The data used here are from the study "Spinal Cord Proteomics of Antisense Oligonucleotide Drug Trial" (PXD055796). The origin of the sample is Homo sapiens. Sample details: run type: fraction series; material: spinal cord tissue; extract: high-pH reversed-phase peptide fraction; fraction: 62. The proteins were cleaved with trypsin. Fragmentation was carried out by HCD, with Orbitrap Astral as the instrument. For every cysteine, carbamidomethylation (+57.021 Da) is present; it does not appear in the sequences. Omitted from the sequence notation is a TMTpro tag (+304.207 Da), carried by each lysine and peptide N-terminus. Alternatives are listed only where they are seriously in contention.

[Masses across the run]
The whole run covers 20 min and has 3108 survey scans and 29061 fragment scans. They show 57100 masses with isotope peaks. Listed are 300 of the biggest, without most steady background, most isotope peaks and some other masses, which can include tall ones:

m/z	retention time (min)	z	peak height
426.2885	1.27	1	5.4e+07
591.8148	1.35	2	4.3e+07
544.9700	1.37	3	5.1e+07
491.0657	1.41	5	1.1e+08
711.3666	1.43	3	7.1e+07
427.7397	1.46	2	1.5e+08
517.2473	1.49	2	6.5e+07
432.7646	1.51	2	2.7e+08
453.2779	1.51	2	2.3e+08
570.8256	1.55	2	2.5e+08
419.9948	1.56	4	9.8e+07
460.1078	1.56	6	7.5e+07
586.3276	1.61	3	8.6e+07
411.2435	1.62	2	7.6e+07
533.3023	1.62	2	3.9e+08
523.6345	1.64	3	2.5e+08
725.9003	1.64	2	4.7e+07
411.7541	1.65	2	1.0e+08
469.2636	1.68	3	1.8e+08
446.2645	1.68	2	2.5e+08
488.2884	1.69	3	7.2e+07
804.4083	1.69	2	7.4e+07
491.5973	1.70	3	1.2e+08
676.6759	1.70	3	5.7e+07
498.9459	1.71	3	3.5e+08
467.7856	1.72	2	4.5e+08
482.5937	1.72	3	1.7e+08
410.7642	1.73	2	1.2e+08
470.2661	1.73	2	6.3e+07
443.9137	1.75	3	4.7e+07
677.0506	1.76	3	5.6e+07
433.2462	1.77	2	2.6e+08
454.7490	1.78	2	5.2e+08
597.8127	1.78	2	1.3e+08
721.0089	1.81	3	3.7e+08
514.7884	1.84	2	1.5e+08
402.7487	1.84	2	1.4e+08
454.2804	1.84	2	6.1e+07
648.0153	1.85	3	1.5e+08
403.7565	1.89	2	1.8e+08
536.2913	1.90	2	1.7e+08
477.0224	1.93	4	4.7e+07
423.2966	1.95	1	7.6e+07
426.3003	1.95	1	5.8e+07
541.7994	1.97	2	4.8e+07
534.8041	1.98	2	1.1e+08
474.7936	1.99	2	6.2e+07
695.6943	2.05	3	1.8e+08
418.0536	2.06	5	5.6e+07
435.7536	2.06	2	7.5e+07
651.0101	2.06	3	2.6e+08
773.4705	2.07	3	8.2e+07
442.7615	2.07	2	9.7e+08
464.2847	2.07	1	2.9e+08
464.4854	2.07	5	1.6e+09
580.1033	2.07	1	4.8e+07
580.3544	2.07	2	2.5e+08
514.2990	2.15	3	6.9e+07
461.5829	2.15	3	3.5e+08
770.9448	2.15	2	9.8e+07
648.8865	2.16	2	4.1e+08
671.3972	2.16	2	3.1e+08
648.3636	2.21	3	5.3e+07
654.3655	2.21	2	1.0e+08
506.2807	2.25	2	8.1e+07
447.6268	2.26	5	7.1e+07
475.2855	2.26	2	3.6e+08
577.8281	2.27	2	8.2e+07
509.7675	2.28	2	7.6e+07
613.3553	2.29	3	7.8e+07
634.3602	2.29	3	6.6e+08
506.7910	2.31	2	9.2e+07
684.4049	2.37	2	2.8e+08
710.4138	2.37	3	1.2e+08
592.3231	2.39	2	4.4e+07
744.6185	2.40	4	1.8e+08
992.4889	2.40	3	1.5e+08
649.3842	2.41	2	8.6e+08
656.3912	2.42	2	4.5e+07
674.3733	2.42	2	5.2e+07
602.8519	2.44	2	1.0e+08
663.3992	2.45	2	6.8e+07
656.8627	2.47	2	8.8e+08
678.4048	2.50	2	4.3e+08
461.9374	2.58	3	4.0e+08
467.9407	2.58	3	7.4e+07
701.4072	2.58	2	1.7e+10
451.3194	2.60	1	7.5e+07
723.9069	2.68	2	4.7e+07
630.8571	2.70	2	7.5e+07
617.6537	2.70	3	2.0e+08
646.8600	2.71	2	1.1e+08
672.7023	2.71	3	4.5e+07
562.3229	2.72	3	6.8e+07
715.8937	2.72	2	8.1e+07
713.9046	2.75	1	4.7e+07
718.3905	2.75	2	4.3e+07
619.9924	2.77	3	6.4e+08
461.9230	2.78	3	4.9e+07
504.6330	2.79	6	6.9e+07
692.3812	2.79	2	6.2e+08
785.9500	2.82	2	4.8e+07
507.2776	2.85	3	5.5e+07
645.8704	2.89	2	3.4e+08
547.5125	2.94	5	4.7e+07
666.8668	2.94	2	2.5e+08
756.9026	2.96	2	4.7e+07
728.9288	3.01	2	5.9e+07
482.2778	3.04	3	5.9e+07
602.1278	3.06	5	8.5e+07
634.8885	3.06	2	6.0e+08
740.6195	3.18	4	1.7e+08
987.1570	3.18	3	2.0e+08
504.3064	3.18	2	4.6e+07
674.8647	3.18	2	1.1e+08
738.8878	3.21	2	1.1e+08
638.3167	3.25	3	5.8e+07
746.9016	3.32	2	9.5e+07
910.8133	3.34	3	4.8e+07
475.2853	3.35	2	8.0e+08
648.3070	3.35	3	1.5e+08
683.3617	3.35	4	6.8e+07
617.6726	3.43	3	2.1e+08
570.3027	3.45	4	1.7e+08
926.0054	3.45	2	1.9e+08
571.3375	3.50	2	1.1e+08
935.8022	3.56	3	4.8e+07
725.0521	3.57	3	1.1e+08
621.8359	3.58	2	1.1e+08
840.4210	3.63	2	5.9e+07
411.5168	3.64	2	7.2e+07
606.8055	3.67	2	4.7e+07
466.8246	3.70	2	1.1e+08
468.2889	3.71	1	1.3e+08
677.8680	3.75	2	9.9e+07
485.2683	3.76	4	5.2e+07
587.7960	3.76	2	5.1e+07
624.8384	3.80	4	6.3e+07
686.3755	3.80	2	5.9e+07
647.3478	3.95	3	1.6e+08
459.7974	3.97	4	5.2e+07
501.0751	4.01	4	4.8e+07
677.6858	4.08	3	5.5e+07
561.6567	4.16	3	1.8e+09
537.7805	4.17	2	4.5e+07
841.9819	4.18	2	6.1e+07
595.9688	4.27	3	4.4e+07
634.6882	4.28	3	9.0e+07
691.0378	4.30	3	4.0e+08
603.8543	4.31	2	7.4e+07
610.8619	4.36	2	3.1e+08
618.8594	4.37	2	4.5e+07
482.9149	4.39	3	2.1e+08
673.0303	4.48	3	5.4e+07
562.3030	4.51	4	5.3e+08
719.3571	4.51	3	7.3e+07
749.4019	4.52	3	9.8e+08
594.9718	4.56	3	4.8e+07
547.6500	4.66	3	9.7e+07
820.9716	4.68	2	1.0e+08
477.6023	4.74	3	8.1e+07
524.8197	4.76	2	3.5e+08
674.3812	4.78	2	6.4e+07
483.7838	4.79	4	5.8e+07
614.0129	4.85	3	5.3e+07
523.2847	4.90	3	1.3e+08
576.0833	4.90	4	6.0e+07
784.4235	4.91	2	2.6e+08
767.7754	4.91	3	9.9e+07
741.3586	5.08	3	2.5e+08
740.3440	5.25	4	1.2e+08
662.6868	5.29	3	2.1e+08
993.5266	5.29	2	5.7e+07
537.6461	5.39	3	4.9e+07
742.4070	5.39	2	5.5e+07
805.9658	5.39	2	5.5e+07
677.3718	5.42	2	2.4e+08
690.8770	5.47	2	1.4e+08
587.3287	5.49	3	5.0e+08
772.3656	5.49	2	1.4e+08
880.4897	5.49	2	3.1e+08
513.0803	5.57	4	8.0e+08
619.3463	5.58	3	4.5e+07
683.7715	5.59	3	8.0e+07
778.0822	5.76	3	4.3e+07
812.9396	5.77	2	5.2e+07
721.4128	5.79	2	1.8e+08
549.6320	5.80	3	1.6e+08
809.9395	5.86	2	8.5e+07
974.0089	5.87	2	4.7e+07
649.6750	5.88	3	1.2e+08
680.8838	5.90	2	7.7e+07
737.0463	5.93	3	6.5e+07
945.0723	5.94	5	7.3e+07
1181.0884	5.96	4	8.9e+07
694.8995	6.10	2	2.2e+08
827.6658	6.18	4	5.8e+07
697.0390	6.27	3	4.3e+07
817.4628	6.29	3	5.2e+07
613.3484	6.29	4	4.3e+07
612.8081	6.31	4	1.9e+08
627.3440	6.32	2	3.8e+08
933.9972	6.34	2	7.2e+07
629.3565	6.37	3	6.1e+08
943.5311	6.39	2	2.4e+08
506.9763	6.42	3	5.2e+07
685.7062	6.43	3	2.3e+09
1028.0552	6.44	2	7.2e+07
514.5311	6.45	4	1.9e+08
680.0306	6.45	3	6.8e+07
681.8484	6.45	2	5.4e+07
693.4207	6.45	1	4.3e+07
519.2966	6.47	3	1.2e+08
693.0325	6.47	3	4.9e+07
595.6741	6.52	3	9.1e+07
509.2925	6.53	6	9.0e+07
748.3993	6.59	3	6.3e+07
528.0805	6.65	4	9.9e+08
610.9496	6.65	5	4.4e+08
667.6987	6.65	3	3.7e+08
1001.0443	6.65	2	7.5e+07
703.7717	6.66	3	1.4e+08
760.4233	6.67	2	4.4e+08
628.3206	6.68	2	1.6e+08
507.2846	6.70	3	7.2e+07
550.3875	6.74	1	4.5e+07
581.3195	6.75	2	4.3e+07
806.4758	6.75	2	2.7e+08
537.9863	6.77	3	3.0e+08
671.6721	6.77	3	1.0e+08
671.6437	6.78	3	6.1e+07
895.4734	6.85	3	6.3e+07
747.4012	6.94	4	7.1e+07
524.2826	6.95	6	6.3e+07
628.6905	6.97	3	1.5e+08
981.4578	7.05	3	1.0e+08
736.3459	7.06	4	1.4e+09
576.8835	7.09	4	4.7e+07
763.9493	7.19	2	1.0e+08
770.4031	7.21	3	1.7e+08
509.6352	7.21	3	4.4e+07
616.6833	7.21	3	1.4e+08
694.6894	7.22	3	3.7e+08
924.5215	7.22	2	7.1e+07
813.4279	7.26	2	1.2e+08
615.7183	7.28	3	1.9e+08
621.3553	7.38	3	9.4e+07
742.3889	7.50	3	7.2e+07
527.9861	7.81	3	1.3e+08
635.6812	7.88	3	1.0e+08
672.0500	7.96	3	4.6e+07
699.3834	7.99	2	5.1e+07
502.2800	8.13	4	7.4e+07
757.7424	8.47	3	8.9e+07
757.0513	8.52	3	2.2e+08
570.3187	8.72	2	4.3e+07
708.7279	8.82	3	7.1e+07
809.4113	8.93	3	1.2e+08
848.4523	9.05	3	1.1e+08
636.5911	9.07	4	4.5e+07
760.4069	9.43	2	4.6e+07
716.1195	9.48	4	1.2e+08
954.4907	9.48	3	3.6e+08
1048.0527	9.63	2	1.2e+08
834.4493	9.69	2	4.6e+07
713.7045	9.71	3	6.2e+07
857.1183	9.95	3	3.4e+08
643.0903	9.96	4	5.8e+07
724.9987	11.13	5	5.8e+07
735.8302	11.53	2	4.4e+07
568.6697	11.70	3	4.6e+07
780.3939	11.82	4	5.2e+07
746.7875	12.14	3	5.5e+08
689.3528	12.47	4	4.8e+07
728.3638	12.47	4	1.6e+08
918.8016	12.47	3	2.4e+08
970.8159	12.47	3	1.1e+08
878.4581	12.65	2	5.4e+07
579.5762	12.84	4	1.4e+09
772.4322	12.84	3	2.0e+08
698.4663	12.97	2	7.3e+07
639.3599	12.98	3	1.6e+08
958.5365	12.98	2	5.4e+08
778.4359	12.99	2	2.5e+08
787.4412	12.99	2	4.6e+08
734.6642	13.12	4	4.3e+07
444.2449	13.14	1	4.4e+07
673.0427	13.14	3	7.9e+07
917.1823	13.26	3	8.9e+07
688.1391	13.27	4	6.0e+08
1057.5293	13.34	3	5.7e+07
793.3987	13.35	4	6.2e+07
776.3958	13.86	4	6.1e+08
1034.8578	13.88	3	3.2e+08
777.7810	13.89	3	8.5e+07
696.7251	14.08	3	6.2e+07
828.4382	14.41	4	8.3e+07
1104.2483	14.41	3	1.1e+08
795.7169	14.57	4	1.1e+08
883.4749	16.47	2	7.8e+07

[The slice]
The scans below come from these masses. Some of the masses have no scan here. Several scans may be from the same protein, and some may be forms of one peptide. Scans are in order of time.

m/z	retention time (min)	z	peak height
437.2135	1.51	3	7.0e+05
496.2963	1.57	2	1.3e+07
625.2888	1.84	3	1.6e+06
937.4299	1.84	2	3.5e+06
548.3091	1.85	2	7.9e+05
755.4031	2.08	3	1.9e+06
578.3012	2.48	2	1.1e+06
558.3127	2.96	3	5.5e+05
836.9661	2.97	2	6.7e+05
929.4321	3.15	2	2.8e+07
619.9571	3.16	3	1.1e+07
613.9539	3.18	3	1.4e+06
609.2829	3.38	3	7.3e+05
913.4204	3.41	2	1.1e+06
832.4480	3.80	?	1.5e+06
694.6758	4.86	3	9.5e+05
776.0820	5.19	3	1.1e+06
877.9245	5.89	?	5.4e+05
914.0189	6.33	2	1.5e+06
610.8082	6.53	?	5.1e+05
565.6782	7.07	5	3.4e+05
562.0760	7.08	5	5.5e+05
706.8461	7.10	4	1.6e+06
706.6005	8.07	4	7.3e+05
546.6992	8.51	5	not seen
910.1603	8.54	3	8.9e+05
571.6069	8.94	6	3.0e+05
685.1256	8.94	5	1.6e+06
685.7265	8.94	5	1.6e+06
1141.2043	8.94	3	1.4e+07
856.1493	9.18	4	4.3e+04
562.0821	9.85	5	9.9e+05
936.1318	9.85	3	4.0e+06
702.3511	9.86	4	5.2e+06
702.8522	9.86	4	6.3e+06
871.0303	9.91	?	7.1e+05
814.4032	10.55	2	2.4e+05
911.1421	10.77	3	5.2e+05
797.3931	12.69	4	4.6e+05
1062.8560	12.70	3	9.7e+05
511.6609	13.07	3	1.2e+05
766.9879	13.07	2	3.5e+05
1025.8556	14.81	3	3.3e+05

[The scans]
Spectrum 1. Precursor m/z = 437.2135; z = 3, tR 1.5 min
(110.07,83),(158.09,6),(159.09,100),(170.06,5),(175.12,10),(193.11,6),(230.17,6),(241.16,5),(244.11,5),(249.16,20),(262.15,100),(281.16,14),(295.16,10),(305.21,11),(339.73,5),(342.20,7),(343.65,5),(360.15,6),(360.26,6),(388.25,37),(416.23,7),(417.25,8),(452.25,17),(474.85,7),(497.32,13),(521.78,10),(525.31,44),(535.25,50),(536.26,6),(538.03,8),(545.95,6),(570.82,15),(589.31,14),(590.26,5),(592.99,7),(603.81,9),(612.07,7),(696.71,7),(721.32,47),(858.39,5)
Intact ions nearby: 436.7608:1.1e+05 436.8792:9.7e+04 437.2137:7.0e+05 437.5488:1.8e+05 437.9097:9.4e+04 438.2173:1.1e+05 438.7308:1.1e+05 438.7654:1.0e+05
Top candidate: M[Oxidation]HWGTDSR, probability 98%
From: Guanine nucleotide-binding protein G(I)/G(S)/G(T) subunit beta-2 (GNB2, P62879) (or a close relative)
Fragment ions: 110.07 imm. H, 158.09 y1-NH3, 159.09 imm. W, 175.12 y1, 262.15 y2, 295.16 b2²⁺, 305.21 whole tag, 360.15 y3-NH3, 452.25 b1, 525.31 b2-CH4SO, 535.25 y5, 589.31 b2, 721.32 y6, 858.39 y7

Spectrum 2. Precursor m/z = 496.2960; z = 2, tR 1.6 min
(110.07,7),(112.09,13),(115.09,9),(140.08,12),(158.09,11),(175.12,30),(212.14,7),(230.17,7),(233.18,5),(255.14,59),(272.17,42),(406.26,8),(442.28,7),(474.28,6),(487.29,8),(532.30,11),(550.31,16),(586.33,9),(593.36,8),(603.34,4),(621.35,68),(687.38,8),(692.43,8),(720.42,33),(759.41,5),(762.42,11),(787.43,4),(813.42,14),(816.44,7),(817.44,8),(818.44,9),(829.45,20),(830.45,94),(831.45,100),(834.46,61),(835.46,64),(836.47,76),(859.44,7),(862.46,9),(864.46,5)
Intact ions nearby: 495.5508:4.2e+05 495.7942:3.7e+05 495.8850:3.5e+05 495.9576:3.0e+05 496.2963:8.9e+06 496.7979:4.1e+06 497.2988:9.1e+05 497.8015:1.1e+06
Top candidate: TGSAVPR, probability 98%
From: Thimet oligopeptidase (THOP1, P52888)
Fragment ions: 112.09 imm. R-NH3, 158.09 y1-NH3, 175.12 y1, 255.14 y2-NH3, 272.17 y2, 406.26 b1, 442.28 y4, 487.29 p-H2O²⁺, 532.30 b3-H2O, 550.31 b3, 586.33 y6, 593.36 a4, 603.34 b4-H2O, 621.35 b4, 692.43 a5, 720.42 b5

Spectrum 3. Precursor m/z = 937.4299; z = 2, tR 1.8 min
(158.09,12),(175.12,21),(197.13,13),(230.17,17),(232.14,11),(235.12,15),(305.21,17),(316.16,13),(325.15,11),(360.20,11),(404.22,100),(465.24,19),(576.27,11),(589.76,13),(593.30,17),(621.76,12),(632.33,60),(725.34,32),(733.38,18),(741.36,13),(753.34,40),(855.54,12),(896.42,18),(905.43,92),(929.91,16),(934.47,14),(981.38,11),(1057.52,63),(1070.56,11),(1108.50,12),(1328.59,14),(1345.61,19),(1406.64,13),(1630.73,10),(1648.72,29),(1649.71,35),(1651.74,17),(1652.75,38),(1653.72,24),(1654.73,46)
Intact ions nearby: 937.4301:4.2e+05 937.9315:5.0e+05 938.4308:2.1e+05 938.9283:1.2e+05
Top candidate: CQCPSGM[Oxidation]TLDATGR, probability 99%
From: Fibrillin-1 (FBN1, P35555)
Fragment ions: 158.09 y1-NH3, 175.12 y1, 232.14 y2, 305.21 whole tag, 316.16 y3-NH3, 404.22 y4, 465.24 b1, 576.27 b2-NH3, 593.30 b2, 632.33 y6, 725.34 a3, 733.38 y7, 753.34 b3, 905.43 p-CH4SO²⁺, 1057.52 y11-CH4SO, 1345.61 y13-CH4SO, 1406.64 b10-CH4SO

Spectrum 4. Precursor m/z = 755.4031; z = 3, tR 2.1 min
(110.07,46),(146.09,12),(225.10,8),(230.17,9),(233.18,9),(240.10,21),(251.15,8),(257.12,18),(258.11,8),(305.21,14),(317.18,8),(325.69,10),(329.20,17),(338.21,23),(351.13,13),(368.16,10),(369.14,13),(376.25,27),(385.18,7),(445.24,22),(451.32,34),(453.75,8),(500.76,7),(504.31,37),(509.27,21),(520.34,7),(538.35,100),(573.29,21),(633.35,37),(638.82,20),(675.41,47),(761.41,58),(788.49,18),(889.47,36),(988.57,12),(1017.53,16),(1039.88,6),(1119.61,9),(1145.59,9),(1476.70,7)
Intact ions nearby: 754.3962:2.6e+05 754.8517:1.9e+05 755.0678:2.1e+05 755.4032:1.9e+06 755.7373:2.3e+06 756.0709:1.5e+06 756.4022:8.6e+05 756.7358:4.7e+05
Top candidate: AQEQQQQMAELHSK, probability 99%
From: Ribosome-binding protein 1 (RRBP1, Q9P2E9)
Fragment ions: 110.07 imm. H, 225.10 HS internal, 240.10 QE-H2O internal, 251.15 LH internal, 257.12 QQ internal, 258.11 QE internal, 305.21 whole tag, 329.20 y3-H2O²⁺, 338.21 y3²⁺, 376.25 b1, 385.18 QQQ internal, 451.32 y1, 504.31 b2, 520.34 y2-H2O, 538.35 y2, 633.35 b3, 675.41 y3, 761.41 b4, 788.49 y4, 889.47 b5, 988.57 y6, 1017.53 b6, 1119.61 y7, 1145.59 b7, 1476.70 b10

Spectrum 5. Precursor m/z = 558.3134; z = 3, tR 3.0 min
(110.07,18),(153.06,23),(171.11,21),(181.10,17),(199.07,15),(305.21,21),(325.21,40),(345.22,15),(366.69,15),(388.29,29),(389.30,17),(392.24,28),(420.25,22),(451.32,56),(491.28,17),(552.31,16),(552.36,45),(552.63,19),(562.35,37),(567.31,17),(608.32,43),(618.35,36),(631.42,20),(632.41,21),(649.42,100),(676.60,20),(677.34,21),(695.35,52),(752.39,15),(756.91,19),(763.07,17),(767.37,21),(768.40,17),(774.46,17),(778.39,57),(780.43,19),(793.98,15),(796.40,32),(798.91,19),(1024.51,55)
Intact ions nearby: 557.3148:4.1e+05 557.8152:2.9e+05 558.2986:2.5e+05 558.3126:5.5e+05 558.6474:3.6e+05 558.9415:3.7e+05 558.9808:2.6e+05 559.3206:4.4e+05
Top candidate: SSESTLDPTK, probability 99%
From: Fibrillin-1 (FBN1, P35555)
Fragment ions: 305.21 whole tag, 325.21 y3²⁺, 392.24 b1, 451.32 y1, 552.31 p-H2O³⁺, 552.36 y2, 552.63 p-NH3³⁺, 608.32 b3, 631.42 y3-H2O, 649.42 y3, 677.34 b4-H2O, 695.35 b4, 768.40 a5, 778.39 b5-H2O, 796.40 b5, 1024.51 b7

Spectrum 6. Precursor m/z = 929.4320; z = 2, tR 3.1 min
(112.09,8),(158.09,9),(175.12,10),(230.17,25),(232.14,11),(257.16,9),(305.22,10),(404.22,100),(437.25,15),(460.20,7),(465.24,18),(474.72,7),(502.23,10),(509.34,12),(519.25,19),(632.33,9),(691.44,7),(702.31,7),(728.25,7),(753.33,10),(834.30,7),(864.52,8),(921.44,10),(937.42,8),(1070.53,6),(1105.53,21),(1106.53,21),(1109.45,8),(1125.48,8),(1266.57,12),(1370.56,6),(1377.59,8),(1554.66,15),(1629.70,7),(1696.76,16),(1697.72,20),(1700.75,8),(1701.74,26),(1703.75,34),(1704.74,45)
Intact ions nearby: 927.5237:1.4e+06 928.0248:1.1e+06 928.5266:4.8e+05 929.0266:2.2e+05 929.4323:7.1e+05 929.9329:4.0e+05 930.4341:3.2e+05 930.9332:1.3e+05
Compared with scan 3, this peptide measures about 16.00 Da lighter. The peaks in common include scan 3's b1, b3, y1, y2, y4 and y6.
Top candidate: CQCPSGMTLDATGR, probability 99%
From: Fibrillin-1 (FBN1, P35555)
Fragment ions: 112.09 imm. R-NH3, 158.09 y1-NH3, 175.12 y1, 232.14 y2, 404.22 y4, 437.25 a1, 465.24 b1, 519.25 y5, 632.33 y6, 753.33 b3, 921.44 y9, 937.42 b5, 1105.53 y11, 1106.53 y11 13C, 1125.48 b7

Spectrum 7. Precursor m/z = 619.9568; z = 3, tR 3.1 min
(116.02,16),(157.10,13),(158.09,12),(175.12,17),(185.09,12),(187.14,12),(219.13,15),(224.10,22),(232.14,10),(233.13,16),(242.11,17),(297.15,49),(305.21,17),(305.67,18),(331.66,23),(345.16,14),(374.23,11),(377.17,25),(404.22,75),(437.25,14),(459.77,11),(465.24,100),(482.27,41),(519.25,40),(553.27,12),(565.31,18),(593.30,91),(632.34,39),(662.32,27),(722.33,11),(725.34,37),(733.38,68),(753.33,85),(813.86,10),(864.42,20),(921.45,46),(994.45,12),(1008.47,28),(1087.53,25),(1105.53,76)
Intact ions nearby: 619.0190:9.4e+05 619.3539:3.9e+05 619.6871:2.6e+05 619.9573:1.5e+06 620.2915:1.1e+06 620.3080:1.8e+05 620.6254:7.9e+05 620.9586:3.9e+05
The same neutral mass as scan 6, at another charge and at about the same time. Shared peaks include scan 6's b3, y1, y2, y4, y5, y6, y9 and y11.
Top candidate: CQCPSGMTLDATGR, probability 99%
From: Fibrillin-1 (FBN1, P35555)
Fragment ions: 157.10 PS-CO internal, 158.09 y1-NH3, 175.12 y1, 185.09 PS internal, 224.10 PSG-H2O internal, 232.14 y2, 242.11 PSG internal, 305.21 whole tag, 404.22 y4, 437.25 a1, 465.24 b1, 519.25 y5, 553.27 y11²⁺, 565.31 a2, 593.30 b2, 632.34 y6, 725.34 a3, 733.38 y7, 753.33 b3, 864.42 y8, 921.45 y9, 994.45 b6, 1008.47 y10, 1087.53 y11-H2O, 1105.53 y11

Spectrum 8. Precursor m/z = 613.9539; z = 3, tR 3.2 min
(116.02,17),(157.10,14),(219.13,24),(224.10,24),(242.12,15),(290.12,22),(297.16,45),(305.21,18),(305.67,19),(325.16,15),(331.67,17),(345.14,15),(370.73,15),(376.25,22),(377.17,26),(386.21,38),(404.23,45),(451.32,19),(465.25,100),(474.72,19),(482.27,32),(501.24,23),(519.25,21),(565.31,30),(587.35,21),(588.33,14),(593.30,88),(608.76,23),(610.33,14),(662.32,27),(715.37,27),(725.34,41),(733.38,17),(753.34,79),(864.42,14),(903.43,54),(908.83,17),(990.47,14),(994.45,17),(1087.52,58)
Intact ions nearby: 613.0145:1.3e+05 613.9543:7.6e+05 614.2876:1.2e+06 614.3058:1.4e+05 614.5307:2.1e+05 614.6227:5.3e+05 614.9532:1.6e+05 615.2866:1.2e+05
Top candidate: no reliable match

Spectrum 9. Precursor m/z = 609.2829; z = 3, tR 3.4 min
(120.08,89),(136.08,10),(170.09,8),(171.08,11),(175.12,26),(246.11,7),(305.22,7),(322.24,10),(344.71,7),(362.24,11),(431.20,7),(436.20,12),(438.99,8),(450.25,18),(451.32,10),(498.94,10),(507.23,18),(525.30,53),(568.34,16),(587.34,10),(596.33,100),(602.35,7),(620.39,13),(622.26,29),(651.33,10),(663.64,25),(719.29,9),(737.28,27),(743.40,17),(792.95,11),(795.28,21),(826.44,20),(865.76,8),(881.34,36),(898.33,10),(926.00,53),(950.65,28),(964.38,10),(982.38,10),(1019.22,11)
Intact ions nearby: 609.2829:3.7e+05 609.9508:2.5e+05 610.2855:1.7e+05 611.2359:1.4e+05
Top candidate: GYAFTTGSDDATCR, probability 99%
From: Guanine nucleotide-binding protein G(I)/G(S)/G(T) subunit beta-2 (GNB2, P62879)
Fragment ions: 120.08 imm. F, 136.08 imm. Y, 175.12 y1, 246.11 TGS internal, 305.22 whole tag, 362.24 b1, 436.20 y3, 507.23 y4, 525.30 b2, 568.34 a3, 596.33 b3, 622.26 y5, 719.29 y6-H2O, 737.28 y6, 743.40 b4, 826.44 b5-H2O, 881.34 y8, 964.38 y9-H2O, 982.38 y9

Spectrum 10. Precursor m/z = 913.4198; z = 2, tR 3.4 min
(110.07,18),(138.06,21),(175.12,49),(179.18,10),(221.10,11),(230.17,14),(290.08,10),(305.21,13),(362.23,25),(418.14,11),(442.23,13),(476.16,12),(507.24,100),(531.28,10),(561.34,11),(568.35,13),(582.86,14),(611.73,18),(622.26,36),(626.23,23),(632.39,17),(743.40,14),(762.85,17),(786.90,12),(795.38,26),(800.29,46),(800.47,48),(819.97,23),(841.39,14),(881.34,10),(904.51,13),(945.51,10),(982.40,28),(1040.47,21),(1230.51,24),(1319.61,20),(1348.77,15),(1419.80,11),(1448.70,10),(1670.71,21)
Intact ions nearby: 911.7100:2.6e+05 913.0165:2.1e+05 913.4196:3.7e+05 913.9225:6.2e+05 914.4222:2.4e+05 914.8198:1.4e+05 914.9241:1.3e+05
The same neutral mass as scan 9, in a different charge state and at about the same time. Shared peaks include that scan's b1, b4, y1, y4, y5, y8 and y9.
Top candidate: GYAFTTGSDDATCR, probability 99%
From: Guanine nucleotide-binding protein G(I)/G(S)/G(T) subunit beta-2 (GNB2, P62879)
Fragment ions: 175.12 y1, 305.21 whole tag, 362.23 b1, 507.24 y4, 568.35 a3, 622.26 y5, 743.40 b4, 881.34 y8, 945.51 b6, 982.40 y9, 1230.51 y11, 1319.61 b10

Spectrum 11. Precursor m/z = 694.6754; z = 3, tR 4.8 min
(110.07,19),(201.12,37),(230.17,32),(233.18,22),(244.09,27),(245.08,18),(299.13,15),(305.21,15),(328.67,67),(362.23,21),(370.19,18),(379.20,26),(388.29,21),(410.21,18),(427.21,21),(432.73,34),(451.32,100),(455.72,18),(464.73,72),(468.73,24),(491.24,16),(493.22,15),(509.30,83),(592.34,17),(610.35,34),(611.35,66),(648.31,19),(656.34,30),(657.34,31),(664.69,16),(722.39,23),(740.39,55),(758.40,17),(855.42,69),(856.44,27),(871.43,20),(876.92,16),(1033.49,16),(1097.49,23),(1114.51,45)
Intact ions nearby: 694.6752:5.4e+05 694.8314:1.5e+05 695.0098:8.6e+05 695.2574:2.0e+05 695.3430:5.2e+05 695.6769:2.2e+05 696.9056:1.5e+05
Top candidate: GFM[Oxidation]TNGADIDECK, probability 99%
From: Fibrillin-1 (FBN1, P35555)
Fragment ions: 244.09 GAD internal, 245.08 DE internal, 305.21 whole tag, 362.23 b1, 451.32 y1, 509.30 b2, 592.34 b3-CH4SO, 611.35 y2, 656.34 b3, 722.39 y3-H2O, 740.39 y3, 855.42 y4, 871.43 b5, 1097.49 b8-NH3, 1114.51 b8

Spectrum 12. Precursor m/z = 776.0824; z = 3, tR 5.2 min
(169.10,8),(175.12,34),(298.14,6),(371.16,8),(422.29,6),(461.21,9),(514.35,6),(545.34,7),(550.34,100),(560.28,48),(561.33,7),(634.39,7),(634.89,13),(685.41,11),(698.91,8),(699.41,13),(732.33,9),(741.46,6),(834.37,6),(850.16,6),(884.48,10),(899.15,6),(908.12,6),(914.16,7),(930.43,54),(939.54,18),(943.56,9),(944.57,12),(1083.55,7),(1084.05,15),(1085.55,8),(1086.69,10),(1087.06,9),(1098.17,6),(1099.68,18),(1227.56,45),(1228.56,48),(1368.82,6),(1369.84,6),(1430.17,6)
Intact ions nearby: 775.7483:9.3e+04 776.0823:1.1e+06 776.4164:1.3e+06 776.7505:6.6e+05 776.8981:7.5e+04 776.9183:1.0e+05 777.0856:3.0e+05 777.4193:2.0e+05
Top candidate: TRPVILDPAEPTGDVGGGDR, probability 90%
From: 2'-5'-oligoadenylate synthase 2 (OAS2, P29728)
Fragment ions: 169.10 PA internal, 175.12 y1, 298.14 PAE internal, 371.16 PTGD internal, 461.21 y5, 545.34 b2-NH3, 550.34 b7²⁺, 560.28 y6, 634.39 b9²⁺, 698.91 b10²⁺, 699.41 b10²⁺ 13C, 732.33 y8, 741.46 b4-NH3, 930.43 y10, 1099.68 b7, 1227.56 y13, 1228.56 y13 13C

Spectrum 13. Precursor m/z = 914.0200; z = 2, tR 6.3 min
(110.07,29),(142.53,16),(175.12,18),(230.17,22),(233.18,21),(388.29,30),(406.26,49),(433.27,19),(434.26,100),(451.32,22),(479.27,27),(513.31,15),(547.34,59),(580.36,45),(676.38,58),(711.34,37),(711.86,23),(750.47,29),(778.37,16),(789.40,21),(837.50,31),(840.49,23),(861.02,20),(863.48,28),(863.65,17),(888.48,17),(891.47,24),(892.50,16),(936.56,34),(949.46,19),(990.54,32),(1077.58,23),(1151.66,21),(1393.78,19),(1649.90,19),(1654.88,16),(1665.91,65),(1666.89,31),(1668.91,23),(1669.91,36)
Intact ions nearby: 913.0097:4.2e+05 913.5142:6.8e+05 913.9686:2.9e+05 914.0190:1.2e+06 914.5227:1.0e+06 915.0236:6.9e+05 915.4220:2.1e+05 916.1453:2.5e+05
Top candidate: ELESQVSGLEK, probability 99%
From: Ribosome-binding protein 1 (RRBP1, Q9P2E9)
Fragment ions: 406.26 a1, 434.26 b1, 451.32 y1, 547.34 b2, 580.36 y2, 676.38 b3, 750.47 y4, 837.50 y5, 863.48 a5, 891.47 b5, 936.56 y6, 990.54 b6, 1077.58 b7, 1151.66 y8, 1393.78 y10

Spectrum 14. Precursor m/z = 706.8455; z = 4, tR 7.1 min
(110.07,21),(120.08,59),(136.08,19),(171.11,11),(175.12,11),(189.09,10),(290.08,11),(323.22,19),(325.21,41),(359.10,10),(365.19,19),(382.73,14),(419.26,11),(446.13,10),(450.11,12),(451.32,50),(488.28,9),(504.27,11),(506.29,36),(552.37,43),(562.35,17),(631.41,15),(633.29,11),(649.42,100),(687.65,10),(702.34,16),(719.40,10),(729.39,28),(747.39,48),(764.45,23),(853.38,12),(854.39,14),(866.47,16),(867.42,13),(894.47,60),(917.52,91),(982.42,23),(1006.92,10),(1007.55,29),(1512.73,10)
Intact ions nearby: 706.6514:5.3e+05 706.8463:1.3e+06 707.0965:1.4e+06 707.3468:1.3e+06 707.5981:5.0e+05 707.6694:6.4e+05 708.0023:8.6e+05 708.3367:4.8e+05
Compared with scan 5, this peptide measures about 1151.43 Da heavier. Shared peaks include scan 5's y1, y2, y3 and y3²⁺.
Top candidate: NSPGSFICECSSESTLDPTK, probability 90%
From: Fibrillin-1 (FBN1, P35555)
Fragment ions: 120.08 imm. F, 189.09 ST internal, 290.08 CE internal, 325.21 y3²⁺, 382.73 y4²⁺, 419.26 b1, 450.11 CEC internal, 451.32 y1, 488.28 b2-H2O, 506.29 b2, 552.37 y2, 631.41 y3-H2O, 649.42 y3, 702.34 p-H2O⁴⁺, 719.40 a5, 729.39 b5-H2O, 747.39 b5, 764.45 y4, 866.47 a6, 894.47 b6, 1007.55 b7

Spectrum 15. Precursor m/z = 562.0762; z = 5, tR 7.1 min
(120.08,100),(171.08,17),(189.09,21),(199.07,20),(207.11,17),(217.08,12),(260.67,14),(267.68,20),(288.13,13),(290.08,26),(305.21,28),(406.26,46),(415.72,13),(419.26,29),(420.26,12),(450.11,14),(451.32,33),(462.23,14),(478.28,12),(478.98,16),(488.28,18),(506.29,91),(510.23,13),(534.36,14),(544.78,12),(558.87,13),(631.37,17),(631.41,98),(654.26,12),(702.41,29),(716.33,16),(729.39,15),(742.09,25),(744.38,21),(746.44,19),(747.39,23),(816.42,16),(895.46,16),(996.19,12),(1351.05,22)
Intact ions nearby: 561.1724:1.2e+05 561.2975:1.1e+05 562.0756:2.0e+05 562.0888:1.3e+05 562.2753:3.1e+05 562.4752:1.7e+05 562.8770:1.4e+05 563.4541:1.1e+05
Top candidate: NSPGSFICECSSESTLDPT[Dehydrated]K, probability 40%
From: Fibrillin-1 (FBN1, P35555), if the peptide is right
Fragment ions: 120.08 imm. F, 171.08 ST-H2O internal, 189.09 ST internal, 199.07 SE-H2O internal, 217.08 SE internal, 267.68 y2²⁺, 290.08 CE internal, 305.21 whole tag, 419.26 b1, 450.11 CEC internal, 451.32 y1, 488.28 b2-H2O, 506.29 b2, 534.36 y2, 631.41 y3, 729.39 b5-H2O, 746.44 y4, 747.39 b5

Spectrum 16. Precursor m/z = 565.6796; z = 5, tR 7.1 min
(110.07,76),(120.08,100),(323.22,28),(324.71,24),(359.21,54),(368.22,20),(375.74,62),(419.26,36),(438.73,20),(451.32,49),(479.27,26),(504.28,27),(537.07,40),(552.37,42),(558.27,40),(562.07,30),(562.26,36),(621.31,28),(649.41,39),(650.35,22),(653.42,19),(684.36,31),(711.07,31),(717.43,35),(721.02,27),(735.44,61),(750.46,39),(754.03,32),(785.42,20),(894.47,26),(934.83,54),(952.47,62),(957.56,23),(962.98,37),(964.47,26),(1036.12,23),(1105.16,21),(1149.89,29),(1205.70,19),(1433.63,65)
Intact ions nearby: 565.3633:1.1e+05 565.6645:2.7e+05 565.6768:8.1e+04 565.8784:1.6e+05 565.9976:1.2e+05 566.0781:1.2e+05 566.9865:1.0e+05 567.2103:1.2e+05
Same neutral mass as scan 14, at another charge and at about the same time. Recurring here: that scan's b1, b6, y1, y2 and y3.
Top candidate: NSPGSFICECSSESTLDPTK, probability 90%
From: Fibrillin-1 (FBN1, P35555)
Fragment ions: 120.08 imm. F, 419.26 b1, 451.32 y1, 552.37 y2, 562.07 p-H2O⁵⁺, 649.41 y3, 894.47 b6

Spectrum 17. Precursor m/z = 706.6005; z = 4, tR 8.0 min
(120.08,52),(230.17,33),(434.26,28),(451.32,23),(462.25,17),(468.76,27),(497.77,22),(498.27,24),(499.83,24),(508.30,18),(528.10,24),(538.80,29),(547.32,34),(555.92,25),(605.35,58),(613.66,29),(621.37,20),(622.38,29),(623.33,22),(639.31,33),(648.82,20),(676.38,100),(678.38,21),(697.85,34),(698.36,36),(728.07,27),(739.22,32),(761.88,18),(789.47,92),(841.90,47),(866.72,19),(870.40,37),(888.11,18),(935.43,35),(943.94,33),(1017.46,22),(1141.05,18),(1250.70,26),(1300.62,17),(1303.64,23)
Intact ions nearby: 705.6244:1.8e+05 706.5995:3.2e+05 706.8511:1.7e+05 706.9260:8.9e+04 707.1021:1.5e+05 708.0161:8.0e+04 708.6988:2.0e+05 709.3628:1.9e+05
Top candidate: ELELM[Oxidation]FGCQVEGDAAETPPRPR picked at isotope +1, probability 99%
From: Dual specificity mitogen-activated protein kinase kinase 1 (MAP2K1, Q02750)
Fragment ions: 120.08 imm. F, 434.26 b1, 462.25 y8²⁺, 497.77 y9²⁺, 498.27 y9²⁺ 13C, 508.30 y4-NH3, 605.35 y5-NH3, 622.38 y5, 639.31 y12-H2O²⁺, 676.38 b3, 697.85 y13²⁺, 698.36 y13²⁺ 13C, 761.88 y14²⁺, 789.47 b4, 841.90 y15²⁺, 870.40 y16²⁺, 935.43 y17-NH3²⁺, 943.94 y17²⁺, 1017.46 y18²⁺, 1300.62 b8

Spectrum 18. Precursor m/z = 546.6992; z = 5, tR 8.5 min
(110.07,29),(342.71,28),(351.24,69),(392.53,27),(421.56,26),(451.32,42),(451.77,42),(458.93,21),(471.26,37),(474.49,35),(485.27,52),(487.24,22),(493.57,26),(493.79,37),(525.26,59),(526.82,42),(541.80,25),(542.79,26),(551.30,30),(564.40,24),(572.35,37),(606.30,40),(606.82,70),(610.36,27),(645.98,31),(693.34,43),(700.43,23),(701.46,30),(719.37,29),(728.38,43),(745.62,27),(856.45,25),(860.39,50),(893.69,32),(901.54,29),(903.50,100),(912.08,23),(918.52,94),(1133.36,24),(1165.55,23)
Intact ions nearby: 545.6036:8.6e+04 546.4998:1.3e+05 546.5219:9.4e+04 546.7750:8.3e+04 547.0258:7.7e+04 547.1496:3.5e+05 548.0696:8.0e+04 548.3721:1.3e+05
Top candidate: ELHVGENQIEMLEAEHLK picked at isotope +2, probability 75% or ELHVGEN[Deamidated]QIEMLEAEHLK picked at isotope +1, probability 10%
From: Leucine-rich repeat-containing protein 40 (LRRC40, Q9H9A6)
Fragment ions for the first candidate: 110.07 imm. H, 342.71 b3²⁺, 351.24 y3²⁺, 451.32 y1, 485.27 b6²⁺, 564.40 y2, 572.35 y7²⁺, 701.46 y3, 901.54 y5

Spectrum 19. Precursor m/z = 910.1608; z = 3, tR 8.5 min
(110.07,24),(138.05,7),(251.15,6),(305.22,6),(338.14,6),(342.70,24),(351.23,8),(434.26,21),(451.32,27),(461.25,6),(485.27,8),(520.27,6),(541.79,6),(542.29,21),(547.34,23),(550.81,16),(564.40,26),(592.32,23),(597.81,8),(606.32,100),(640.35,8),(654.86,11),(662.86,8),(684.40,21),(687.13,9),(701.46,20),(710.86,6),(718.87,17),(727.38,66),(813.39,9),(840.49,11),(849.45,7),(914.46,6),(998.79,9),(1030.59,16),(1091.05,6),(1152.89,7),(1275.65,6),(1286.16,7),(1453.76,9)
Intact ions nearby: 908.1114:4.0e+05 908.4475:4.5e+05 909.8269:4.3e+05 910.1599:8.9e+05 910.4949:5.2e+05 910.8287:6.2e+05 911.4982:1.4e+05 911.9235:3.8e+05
Top candidate: ELHVGENQIEMLEAEHLK picked at isotope +1, probability 99%
From: Leucine-rich repeat-containing protein 40 (LRRC40, Q9H9A6)
Fragment ions: 110.07 imm. H, 251.15 LH internal, 305.22 whole tag, 338.14 AEH internal, 342.70 b3²⁺, 351.23 y3²⁺, 434.26 b1, 451.32 y1, 485.27 b6²⁺, 542.29 b7²⁺, 547.34 b2, 564.40 y2, 597.81 b8-NH3²⁺, 606.32 b8²⁺, 662.86 b9²⁺, 684.40 b3, 701.46 y3, 718.87 b10-NH3²⁺, 727.38 b10²⁺, 840.49 b5, 849.45 b12²⁺, 1030.59 y6, 1091.05 y16²⁺, 1453.76 b10

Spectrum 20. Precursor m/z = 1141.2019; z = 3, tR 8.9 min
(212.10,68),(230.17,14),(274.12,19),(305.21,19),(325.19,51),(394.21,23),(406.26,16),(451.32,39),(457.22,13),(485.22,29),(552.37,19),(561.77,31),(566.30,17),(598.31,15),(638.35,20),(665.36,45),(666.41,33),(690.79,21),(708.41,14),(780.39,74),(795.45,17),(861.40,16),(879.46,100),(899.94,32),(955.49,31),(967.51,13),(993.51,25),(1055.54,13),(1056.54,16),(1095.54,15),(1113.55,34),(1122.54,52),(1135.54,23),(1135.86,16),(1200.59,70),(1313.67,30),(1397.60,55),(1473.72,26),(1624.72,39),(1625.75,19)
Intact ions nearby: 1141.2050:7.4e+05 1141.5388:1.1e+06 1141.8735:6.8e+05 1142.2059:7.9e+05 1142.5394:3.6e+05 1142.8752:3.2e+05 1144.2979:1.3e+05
Top candidate: TCVDVNECDLNPNICLSGTCENTK, probability 99%
From: Fibrillin-1 (FBN1, P35555)
Fragment ions: 212.10 NP internal, 274.12 IC internal, 305.21 whole tag, 325.19 LNP internal, 406.26 b1, 451.32 y1, 485.22 PNIC internal, 552.37 y2, 566.30 b2, 598.31 PNICL internal, 665.36 b3, 666.41 y3, 780.39 b4, 795.45 y4, 879.46 b5, 955.49 y5, 993.51 b6, 1056.54 y6, 1095.54 y7-H2O, 1113.55 y7, 1122.54 b7, 1135.54 p-NH3³⁺, 1200.59 y8, 1313.67 y9, 1397.60 b9, 1473.72 y10, 1624.72 b11

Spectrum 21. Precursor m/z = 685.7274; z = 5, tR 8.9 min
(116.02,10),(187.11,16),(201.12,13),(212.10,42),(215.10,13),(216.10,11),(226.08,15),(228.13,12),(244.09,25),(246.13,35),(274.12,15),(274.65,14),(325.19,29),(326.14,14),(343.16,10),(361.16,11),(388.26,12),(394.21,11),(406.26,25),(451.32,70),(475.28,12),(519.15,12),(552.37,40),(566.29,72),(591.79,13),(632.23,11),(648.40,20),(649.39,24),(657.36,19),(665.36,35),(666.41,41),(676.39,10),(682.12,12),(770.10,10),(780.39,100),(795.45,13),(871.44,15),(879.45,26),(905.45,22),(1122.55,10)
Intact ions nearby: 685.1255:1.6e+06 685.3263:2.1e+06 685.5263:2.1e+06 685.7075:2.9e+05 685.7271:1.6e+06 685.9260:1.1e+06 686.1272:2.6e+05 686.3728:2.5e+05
Top candidate: TCVDVNECDLNPNICLSGTCENTK picked at isotope +3, probability 90%
From: Fibrillin-1 (FBN1, P35555)
Fragment ions: 187.11 VD-CO internal, 201.12 LS internal, 212.10 NP internal, 215.10 VD internal, 216.10 NT internal, 226.08 NE-H2O internal, 228.13 LN internal, 244.09 NE internal, 246.13 IC-CO internal, 274.12 IC internal, 325.19 LNP internal, 326.14 NPN internal, 343.16 VNE internal, 361.16 CLS internal, 406.26 b1, 451.32 y1, 519.15 NECD internal, 552.37 y2, 566.29 b2, 591.79 y8-H2O²⁺, 648.40 y3-H2O, 649.39 y3-NH3, 665.36 b3, 666.41 y3, 780.39 b4, 795.45 y4, 879.45 b5, 1122.55 b7

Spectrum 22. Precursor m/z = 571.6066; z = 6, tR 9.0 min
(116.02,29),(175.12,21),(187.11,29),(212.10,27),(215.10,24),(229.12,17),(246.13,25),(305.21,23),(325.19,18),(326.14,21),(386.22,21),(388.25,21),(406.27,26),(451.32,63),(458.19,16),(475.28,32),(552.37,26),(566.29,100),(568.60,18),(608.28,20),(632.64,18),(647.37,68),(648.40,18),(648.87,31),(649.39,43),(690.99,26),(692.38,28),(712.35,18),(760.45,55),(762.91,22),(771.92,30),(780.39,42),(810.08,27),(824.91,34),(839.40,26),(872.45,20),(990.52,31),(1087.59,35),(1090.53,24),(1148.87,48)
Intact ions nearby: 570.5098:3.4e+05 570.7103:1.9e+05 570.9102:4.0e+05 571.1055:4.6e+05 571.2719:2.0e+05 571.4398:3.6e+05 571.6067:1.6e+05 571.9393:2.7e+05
Top candidate: TCVDVNECDLNPNICLSGTCENTK picked at isotope +3, probability 55%
From: Fibrillin-1 (FBN1, P35555), if the peptide is right
Fragment ions: 305.21 whole tag, 325.19 LNP internal, 406.27 b1, 451.32 y1, 458.19 DVNE internal, 552.37 y2, 566.29 b2, 648.40 y3-H2O, 649.39 y3-NH3, 780.39 b4

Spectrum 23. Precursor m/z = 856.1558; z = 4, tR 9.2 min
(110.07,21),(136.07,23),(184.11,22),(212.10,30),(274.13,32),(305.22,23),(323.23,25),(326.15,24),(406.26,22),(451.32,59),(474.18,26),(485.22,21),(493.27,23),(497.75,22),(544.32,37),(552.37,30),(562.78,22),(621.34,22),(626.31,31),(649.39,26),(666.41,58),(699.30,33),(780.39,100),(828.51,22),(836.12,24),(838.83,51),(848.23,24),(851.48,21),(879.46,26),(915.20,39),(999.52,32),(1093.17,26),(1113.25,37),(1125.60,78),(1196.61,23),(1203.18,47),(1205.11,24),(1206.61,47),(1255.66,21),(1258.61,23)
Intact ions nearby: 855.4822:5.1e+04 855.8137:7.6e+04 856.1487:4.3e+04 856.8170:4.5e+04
Same neutral mass as scan 20, in a different charge state and at about the same time. Recurring here: scan 20's b1, b4, b5, y1, y2 and y3.
Top candidate: TCVDVNECDLNPNICLSGTCENTK, probability 90%
From: Fibrillin-1 (FBN1, P35555)
Fragment ions: 305.22 whole tag, 326.15 NPN internal, 406.26 b1, 451.32 y1, 485.22 PNIC internal, 552.37 y2, 649.39 y3-NH3, 666.41 y3, 780.39 b4, 879.46 b5

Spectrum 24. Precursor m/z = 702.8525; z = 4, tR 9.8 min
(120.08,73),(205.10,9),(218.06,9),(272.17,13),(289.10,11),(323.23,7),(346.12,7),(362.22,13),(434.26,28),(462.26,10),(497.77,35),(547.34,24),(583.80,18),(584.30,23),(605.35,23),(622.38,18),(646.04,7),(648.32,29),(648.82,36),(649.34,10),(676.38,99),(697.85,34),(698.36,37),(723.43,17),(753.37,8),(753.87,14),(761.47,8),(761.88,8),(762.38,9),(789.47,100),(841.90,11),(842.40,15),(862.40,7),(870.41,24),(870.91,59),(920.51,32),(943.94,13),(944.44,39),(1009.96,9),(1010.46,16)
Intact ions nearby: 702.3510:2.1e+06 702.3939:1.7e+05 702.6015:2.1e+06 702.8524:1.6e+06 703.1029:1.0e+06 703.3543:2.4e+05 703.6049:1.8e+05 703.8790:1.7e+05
Top candidate: ELELMFGCQVEGDAAETPPRPR picked at isotope +2, probability 99%
From: Dual specificity mitogen-activated protein kinase kinase 1 (MAP2K1, Q02750)
Fragment ions: 120.08 imm. F, 205.10 FG internal, 218.06 GC internal, 272.17 y2, 289.10 CQ internal, 346.12 GCQ internal, 362.22 y6²⁺, 434.26 b1, 462.26 y8²⁺, 497.77 y9²⁺, 547.34 b2, 583.80 y11²⁺, 584.30 y11²⁺ 13C, 605.35 y5-NH3, 622.38 y5, 648.32 y12²⁺, 648.82 y12²⁺ 13C, 676.38 b3, 697.85 y13²⁺, 698.36 y13²⁺ 13C, 723.43 y6, 753.37 y14-NH3²⁺, 753.87 y14-NH3²⁺ 13C, 761.47 a4, 761.88 y14²⁺, 762.38 y14²⁺ 13C, 789.47 b4, 841.90 y15²⁺, 870.41 y16²⁺, 870.91 y16²⁺ 13C, 920.51 b5, 943.94 y17²⁺, 944.44 y17²⁺ 13C

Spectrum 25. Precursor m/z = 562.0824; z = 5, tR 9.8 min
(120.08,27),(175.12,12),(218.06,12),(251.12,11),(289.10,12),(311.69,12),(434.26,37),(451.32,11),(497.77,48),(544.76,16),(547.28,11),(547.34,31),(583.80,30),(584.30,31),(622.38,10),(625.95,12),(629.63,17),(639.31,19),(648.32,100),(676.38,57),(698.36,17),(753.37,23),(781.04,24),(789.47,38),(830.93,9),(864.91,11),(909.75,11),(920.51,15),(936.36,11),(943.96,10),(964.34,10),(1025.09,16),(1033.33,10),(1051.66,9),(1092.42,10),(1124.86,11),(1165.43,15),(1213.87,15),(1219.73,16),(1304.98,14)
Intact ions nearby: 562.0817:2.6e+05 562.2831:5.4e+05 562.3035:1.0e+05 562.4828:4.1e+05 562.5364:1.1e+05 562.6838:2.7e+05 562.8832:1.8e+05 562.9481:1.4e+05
Top candidate: ELELMFGCQVEGDAAETPPRPR, probability 90%
From: Dual specificity mitogen-activated protein kinase kinase 1 (MAP2K1, Q02750)
Fragment ions: 120.08 imm. F, 175.12 y1, 218.06 GC internal, 289.10 CQ internal, 311.69 y5²⁺, 434.26 b1, 497.77 y9²⁺, 547.34 b2, 583.80 y11²⁺, 584.30 y11²⁺ 13C, 622.38 y5, 629.63 y17³⁺, 639.31 y12-H2O²⁺, 648.32 y12²⁺, 676.38 b3, 753.37 y14-NH3²⁺, 789.47 b4, 920.51 b5

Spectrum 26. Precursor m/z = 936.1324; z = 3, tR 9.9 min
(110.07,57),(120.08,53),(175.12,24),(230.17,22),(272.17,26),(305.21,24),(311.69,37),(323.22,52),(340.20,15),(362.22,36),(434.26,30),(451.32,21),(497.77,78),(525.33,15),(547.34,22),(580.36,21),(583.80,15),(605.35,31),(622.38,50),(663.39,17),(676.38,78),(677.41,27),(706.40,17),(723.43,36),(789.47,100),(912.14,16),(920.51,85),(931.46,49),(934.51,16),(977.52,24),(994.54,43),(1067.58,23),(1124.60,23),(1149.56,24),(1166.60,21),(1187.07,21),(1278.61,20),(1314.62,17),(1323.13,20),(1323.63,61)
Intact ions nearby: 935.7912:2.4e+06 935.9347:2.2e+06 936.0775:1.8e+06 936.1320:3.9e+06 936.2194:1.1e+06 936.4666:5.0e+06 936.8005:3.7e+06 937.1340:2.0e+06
The same neutral mass as scan 25, in a different charge state and at about the same time. Shared peaks include that scan's b3, b4, b5, y1, y5, y5²⁺, y9²⁺ and y11²⁺.
Top candidate: ELELMFGCQVEGDAAETPPRPR, probability 99%
From: Dual specificity mitogen-activated protein kinase kinase 1 (MAP2K1, Q02750)
Fragment ions: 120.08 imm. F, 175.12 y1, 272.17 y2, 305.21 whole tag, 311.69 y5²⁺, 362.22 y6²⁺, 434.26 b1, 497.77 y9²⁺, 525.33 y4, 547.34 b2, 583.80 y11²⁺, 605.35 y5-NH3, 622.38 y5, 676.38 b3, 706.40 y6-NH3, 723.43 y6, 789.47 b4, 920.51 b5, 977.52 y9-NH3, 994.54 y9, 1067.58 b6, 1124.60 b7, 1149.56 y11-NH3, 1166.60 y11, 1187.07 y21²⁺, 1278.61 y12-NH3

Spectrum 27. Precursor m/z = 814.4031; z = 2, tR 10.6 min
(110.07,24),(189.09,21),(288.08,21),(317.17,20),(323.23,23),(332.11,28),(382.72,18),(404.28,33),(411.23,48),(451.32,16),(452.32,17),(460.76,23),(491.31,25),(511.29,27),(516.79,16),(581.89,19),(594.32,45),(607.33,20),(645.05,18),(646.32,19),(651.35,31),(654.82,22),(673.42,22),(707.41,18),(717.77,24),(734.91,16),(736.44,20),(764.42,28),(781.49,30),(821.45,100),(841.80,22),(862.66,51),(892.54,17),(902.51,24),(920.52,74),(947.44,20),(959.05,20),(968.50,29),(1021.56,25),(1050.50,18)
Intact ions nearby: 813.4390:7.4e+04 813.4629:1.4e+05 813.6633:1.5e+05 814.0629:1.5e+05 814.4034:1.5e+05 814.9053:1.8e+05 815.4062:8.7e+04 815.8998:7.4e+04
Top candidate: VSCLGVTDDGMAV, probability 99%
From: Guanine nucleotide-binding protein G(I)/G(S)/G(T) subunit beta-2 (GNB2, P62879) (or a close relative)
Fragment ions: 288.08 DDG internal, 332.11 TDD internal, 404.28 b1, 491.31 b2, 651.35 b3, 764.42 b4, 821.45 b5, 902.51 b6-H2O, 920.52 b6, 1021.56 b7

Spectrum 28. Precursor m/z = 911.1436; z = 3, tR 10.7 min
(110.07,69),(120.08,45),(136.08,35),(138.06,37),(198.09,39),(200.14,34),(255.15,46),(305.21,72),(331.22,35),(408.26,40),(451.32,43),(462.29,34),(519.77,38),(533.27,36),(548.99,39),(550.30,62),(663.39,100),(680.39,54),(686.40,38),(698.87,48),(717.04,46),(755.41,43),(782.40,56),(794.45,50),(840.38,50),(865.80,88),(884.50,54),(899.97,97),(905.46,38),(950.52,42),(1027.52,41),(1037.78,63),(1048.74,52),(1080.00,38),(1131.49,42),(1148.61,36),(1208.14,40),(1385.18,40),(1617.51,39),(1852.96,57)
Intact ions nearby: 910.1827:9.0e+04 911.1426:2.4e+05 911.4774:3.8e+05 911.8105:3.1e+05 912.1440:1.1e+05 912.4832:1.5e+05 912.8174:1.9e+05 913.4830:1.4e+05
Top candidate: MNLSEEVDLEDYVARPDK, probability 90%
From: 26S proteasome regulatory subunit 6B (PSMC4, P43686)
Fragment ions: 136.08 imm. Y, 305.21 whole tag, 408.26 a1, 451.32 y1, 533.27 b2-NH3, 550.30 b2, 663.39 b3, 698.87 y9²⁺, 755.41 y10²⁺, 905.46 p-NH3³⁺, 1148.61 y17²⁺, 1852.96 y13

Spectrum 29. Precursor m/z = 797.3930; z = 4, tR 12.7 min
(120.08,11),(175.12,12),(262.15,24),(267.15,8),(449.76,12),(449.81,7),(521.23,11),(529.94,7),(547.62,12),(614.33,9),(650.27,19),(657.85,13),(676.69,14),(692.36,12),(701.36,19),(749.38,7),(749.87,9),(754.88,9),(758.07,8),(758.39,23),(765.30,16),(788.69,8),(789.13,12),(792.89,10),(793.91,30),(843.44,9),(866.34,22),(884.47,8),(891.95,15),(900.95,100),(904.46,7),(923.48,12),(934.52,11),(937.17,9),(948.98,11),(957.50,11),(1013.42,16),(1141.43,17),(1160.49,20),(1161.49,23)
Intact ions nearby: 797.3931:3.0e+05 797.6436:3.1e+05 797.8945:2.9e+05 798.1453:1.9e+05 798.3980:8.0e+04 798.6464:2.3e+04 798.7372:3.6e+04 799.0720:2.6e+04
Top candidate: QRPPDLDTSSNAVDLLFFTDESGDSR, probability 99%
From: Complement C1r subcomponent (C1R, P00736)
Fragment ions: 120.08 imm. F, 175.12 y1, 262.15 y2, 449.76 b5²⁺, 521.23 y5, 614.33 b8²⁺, 650.27 y6, 657.85 b9²⁺, 692.36 b10-H2O²⁺, 701.36 b10²⁺, 749.38 b11-H2O²⁺, 758.39 b11²⁺, 765.30 y7, 792.89 p-H2O⁴⁺, 793.91 b12²⁺, 843.44 b13²⁺, 866.34 y8, 891.95 b14-H2O²⁺, 900.95 b14²⁺, 948.98 b15-NH3²⁺, 957.50 b15²⁺, 1013.42 y9, 1160.49 y10, 1161.49 y10 13C

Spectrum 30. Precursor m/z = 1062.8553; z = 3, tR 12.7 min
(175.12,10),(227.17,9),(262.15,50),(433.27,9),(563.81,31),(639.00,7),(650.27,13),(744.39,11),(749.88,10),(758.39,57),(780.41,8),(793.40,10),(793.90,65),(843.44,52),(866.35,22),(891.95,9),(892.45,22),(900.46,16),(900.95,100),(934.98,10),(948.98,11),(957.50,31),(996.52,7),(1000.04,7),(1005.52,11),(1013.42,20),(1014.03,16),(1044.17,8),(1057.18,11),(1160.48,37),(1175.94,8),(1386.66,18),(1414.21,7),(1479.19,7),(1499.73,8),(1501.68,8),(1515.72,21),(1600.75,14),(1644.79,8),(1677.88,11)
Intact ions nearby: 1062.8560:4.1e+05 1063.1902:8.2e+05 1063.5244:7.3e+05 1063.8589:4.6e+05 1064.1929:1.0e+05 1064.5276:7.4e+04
Same neutral mass as scan 29, at another charge and at about the same time. Recurring here: scan 29's b14²⁺, b15²⁺, y1, y2, y6, y8, y9 and y10.
Top candidate: QRPPDLDTSSNAVDLLFFTDESGDSR, probability 99%
From: Complement C1r subcomponent (C1R, P00736)
Fragment ions: 175.12 y1, 227.17 LL internal, 262.15 y2, 433.27 b1, 563.81 b7²⁺, 650.27 y6, 749.88 b11-NH3²⁺, 758.39 b11²⁺, 793.90 b12²⁺, 843.44 b13²⁺, 866.35 y8, 891.95 b14-H2O²⁺, 892.45 b14-NH3²⁺, 900.95 b14²⁺, 948.98 b15-NH3²⁺, 957.50 b15²⁺, 1005.52 b16-NH3²⁺, 1013.42 y9, 1014.03 b16²⁺, 1057.18 p-NH3³⁺, 1160.48 y10, 1386.66 y12, 1501.68 y13, 1600.75 y14

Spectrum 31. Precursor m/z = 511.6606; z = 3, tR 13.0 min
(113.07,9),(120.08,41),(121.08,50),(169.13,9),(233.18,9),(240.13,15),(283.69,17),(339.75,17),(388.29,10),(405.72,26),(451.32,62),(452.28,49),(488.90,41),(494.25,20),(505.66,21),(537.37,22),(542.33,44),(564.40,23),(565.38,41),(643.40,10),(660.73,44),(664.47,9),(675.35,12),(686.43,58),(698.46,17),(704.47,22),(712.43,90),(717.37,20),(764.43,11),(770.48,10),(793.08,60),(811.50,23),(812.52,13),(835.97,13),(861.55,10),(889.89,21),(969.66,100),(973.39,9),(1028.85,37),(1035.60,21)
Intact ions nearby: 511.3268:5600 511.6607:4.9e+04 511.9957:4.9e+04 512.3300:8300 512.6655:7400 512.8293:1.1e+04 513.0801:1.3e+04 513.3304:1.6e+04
Top candidate: FIFVGTLK, probability 99%
From: OTU domain-containing protein 7B (OTUD7B, Q6GQQ9)
Fragment ions: 120.08 imm. F, 451.32 y1, 452.28 b1, 505.66 p-H2O³⁺, 537.37 a2, 564.40 y2, 704.47 y4-H2O, 712.43 b3, 811.50 b4

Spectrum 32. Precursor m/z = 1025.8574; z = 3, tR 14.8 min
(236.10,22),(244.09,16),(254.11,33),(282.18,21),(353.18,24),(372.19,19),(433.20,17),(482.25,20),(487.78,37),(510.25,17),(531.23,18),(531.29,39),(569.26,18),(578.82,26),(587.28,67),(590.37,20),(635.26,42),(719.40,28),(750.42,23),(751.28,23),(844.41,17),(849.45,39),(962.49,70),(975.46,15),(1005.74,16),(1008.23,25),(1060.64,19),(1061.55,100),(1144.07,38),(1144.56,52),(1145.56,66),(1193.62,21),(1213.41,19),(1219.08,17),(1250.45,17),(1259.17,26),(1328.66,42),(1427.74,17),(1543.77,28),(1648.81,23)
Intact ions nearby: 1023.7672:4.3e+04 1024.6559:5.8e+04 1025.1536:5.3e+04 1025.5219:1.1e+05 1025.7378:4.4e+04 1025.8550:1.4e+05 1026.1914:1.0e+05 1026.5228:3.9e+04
Top candidate: WVEENVPSSVTDVALPALLDSDEER picked at isotope +1, probability 90%
From: Transmembrane protein 87A (TMEM87A, Q8NBN3)
Fragment ions: 282.18 ALP internal, 433.20 y3, 590.37 b2, 635.26 y5, 719.40 b3, 962.49 b5, 1061.55 b6, 1144.56 y10, 1145.56 y10 13C, 1328.66 y12, 1427.74 y13

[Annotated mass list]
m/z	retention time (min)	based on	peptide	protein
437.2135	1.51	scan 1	M[Oxidation]HWGTDSR	GNB2 (or a close relative)
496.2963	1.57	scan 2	TGSAVPR	THOP1
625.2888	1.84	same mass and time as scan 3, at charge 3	CQCPSGM[Oxidation]TLDATGR	FBN1
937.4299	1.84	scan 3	CQCPSGM[Oxidation]TLDATGR	FBN1
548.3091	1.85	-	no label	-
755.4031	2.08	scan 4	AQEQQQQMAELHSK	RRBP1
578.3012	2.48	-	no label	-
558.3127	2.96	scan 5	SSESTLDPTK	FBN1
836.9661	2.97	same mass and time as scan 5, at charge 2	SSESTLDPTK	FBN1
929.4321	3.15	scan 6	CQCPSGMTLDATGR	FBN1
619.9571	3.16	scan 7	CQCPSGMTLDATGR	FBN1
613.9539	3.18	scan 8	no label	-
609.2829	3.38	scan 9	GYAFTTGSDDATCR	GNB2
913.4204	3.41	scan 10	GYAFTTGSDDATCR	GNB2
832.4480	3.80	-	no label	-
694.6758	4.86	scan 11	GFM[Oxidation]TNGADIDECK	FBN1
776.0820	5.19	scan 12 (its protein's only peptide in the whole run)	TRPVILDPAEPTGDVGGGDR	OAS2 (rests on one peptide)
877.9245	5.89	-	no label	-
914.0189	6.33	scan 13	ELESQVSGLEK	RRBP1
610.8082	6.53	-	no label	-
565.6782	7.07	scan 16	NSPGSFICECSSESTLDPTK	FBN1
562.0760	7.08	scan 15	NSPGSFICECSSESTLDPT[Dehydrated]K (only a guess)	FBN1, if the peptide is right
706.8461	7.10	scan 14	NSPGSFICECSSESTLDPTK	FBN1
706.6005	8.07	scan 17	ELELM[Oxidation]FGCQVEGDAAETPPRPR picked at isotope +1	MAP2K1
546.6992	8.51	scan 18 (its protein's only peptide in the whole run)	ELHVGENQIEMLEAEHLK picked at isotope +2 (uncertain)	LRRC40 (rests on one peptide)
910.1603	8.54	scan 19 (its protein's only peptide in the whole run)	ELHVGENQIEMLEAEHLK picked at isotope +1	LRRC40 (rests on one peptide)
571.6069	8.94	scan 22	TCVDVNECDLNPNICLSGTCENTK picked at isotope +3 (uncertain)	FBN1, if the peptide is right
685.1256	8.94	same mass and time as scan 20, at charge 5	TCVDVNECDLNPNICLSGTCENTK	FBN1
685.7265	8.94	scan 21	TCVDVNECDLNPNICLSGTCENTK picked at isotope +3	FBN1
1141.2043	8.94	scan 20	TCVDVNECDLNPNICLSGTCENTK	FBN1
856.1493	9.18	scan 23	TCVDVNECDLNPNICLSGTCENTK	FBN1
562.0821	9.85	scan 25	ELELMFGCQVEGDAAETPPRPR	MAP2K1
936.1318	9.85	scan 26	ELELMFGCQVEGDAAETPPRPR	MAP2K1
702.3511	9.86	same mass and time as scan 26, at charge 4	ELELMFGCQVEGDAAETPPRPR	MAP2K1
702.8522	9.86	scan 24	ELELMFGCQVEGDAAETPPRPR picked at isotope +2	MAP2K1
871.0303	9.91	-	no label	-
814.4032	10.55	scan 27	VSCLGVTDDGMAV	GNB2 (or a close relative)
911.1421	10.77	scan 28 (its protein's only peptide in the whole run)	MNLSEEVDLEDYVARPDK	PSMC4 (rests on one peptide)
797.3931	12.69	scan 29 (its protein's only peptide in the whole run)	QRPPDLDTSSNAVDLLFFTDESGDSR	C1R (rests on one peptide)
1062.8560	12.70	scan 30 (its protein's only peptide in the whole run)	QRPPDLDTSSNAVDLLFFTDESGDSR	C1R (rests on one peptide)
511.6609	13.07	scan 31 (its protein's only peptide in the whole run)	FIFVGTLK	OTUD7B (rests on one peptide)
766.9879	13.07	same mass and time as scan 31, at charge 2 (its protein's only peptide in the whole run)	FIFVGTLK	OTUD7B (rests on one peptide)
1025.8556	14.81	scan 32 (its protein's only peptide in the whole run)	WVEENVPSSVTDVALPALLDSDEER picked at isotope +1	TMEM87A (rests on one peptide)

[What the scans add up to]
- Scans 1, 9, 10 and 27: 3 peptides of Guanine nucleotide-binding protein G(I)/G(S)/G(T) subunit beta-2 (GNB2, P62879). These scans cover residues 61-68, 238-251 and 315-327 of its 340 residues. 2 of the peptides could also come from a close relative.
- Scans 3, 5, 6, 7, 11, 14, 16, 20, 21 and 23: 5 peptides of Fibrillin-1 (FBN1, P35555). These scans cover residues 823-842, 935-948, 1277-1300 and 2395-2407 of its 2871 residues. Scans 15 and 22 may belong here too.
- Scans 4 and 13: 2 peptides of Ribosome-binding protein 1 (RRBP1, Q9P2E9). These scans cover residues 908-921 and 991-1001 of its 1410 residues.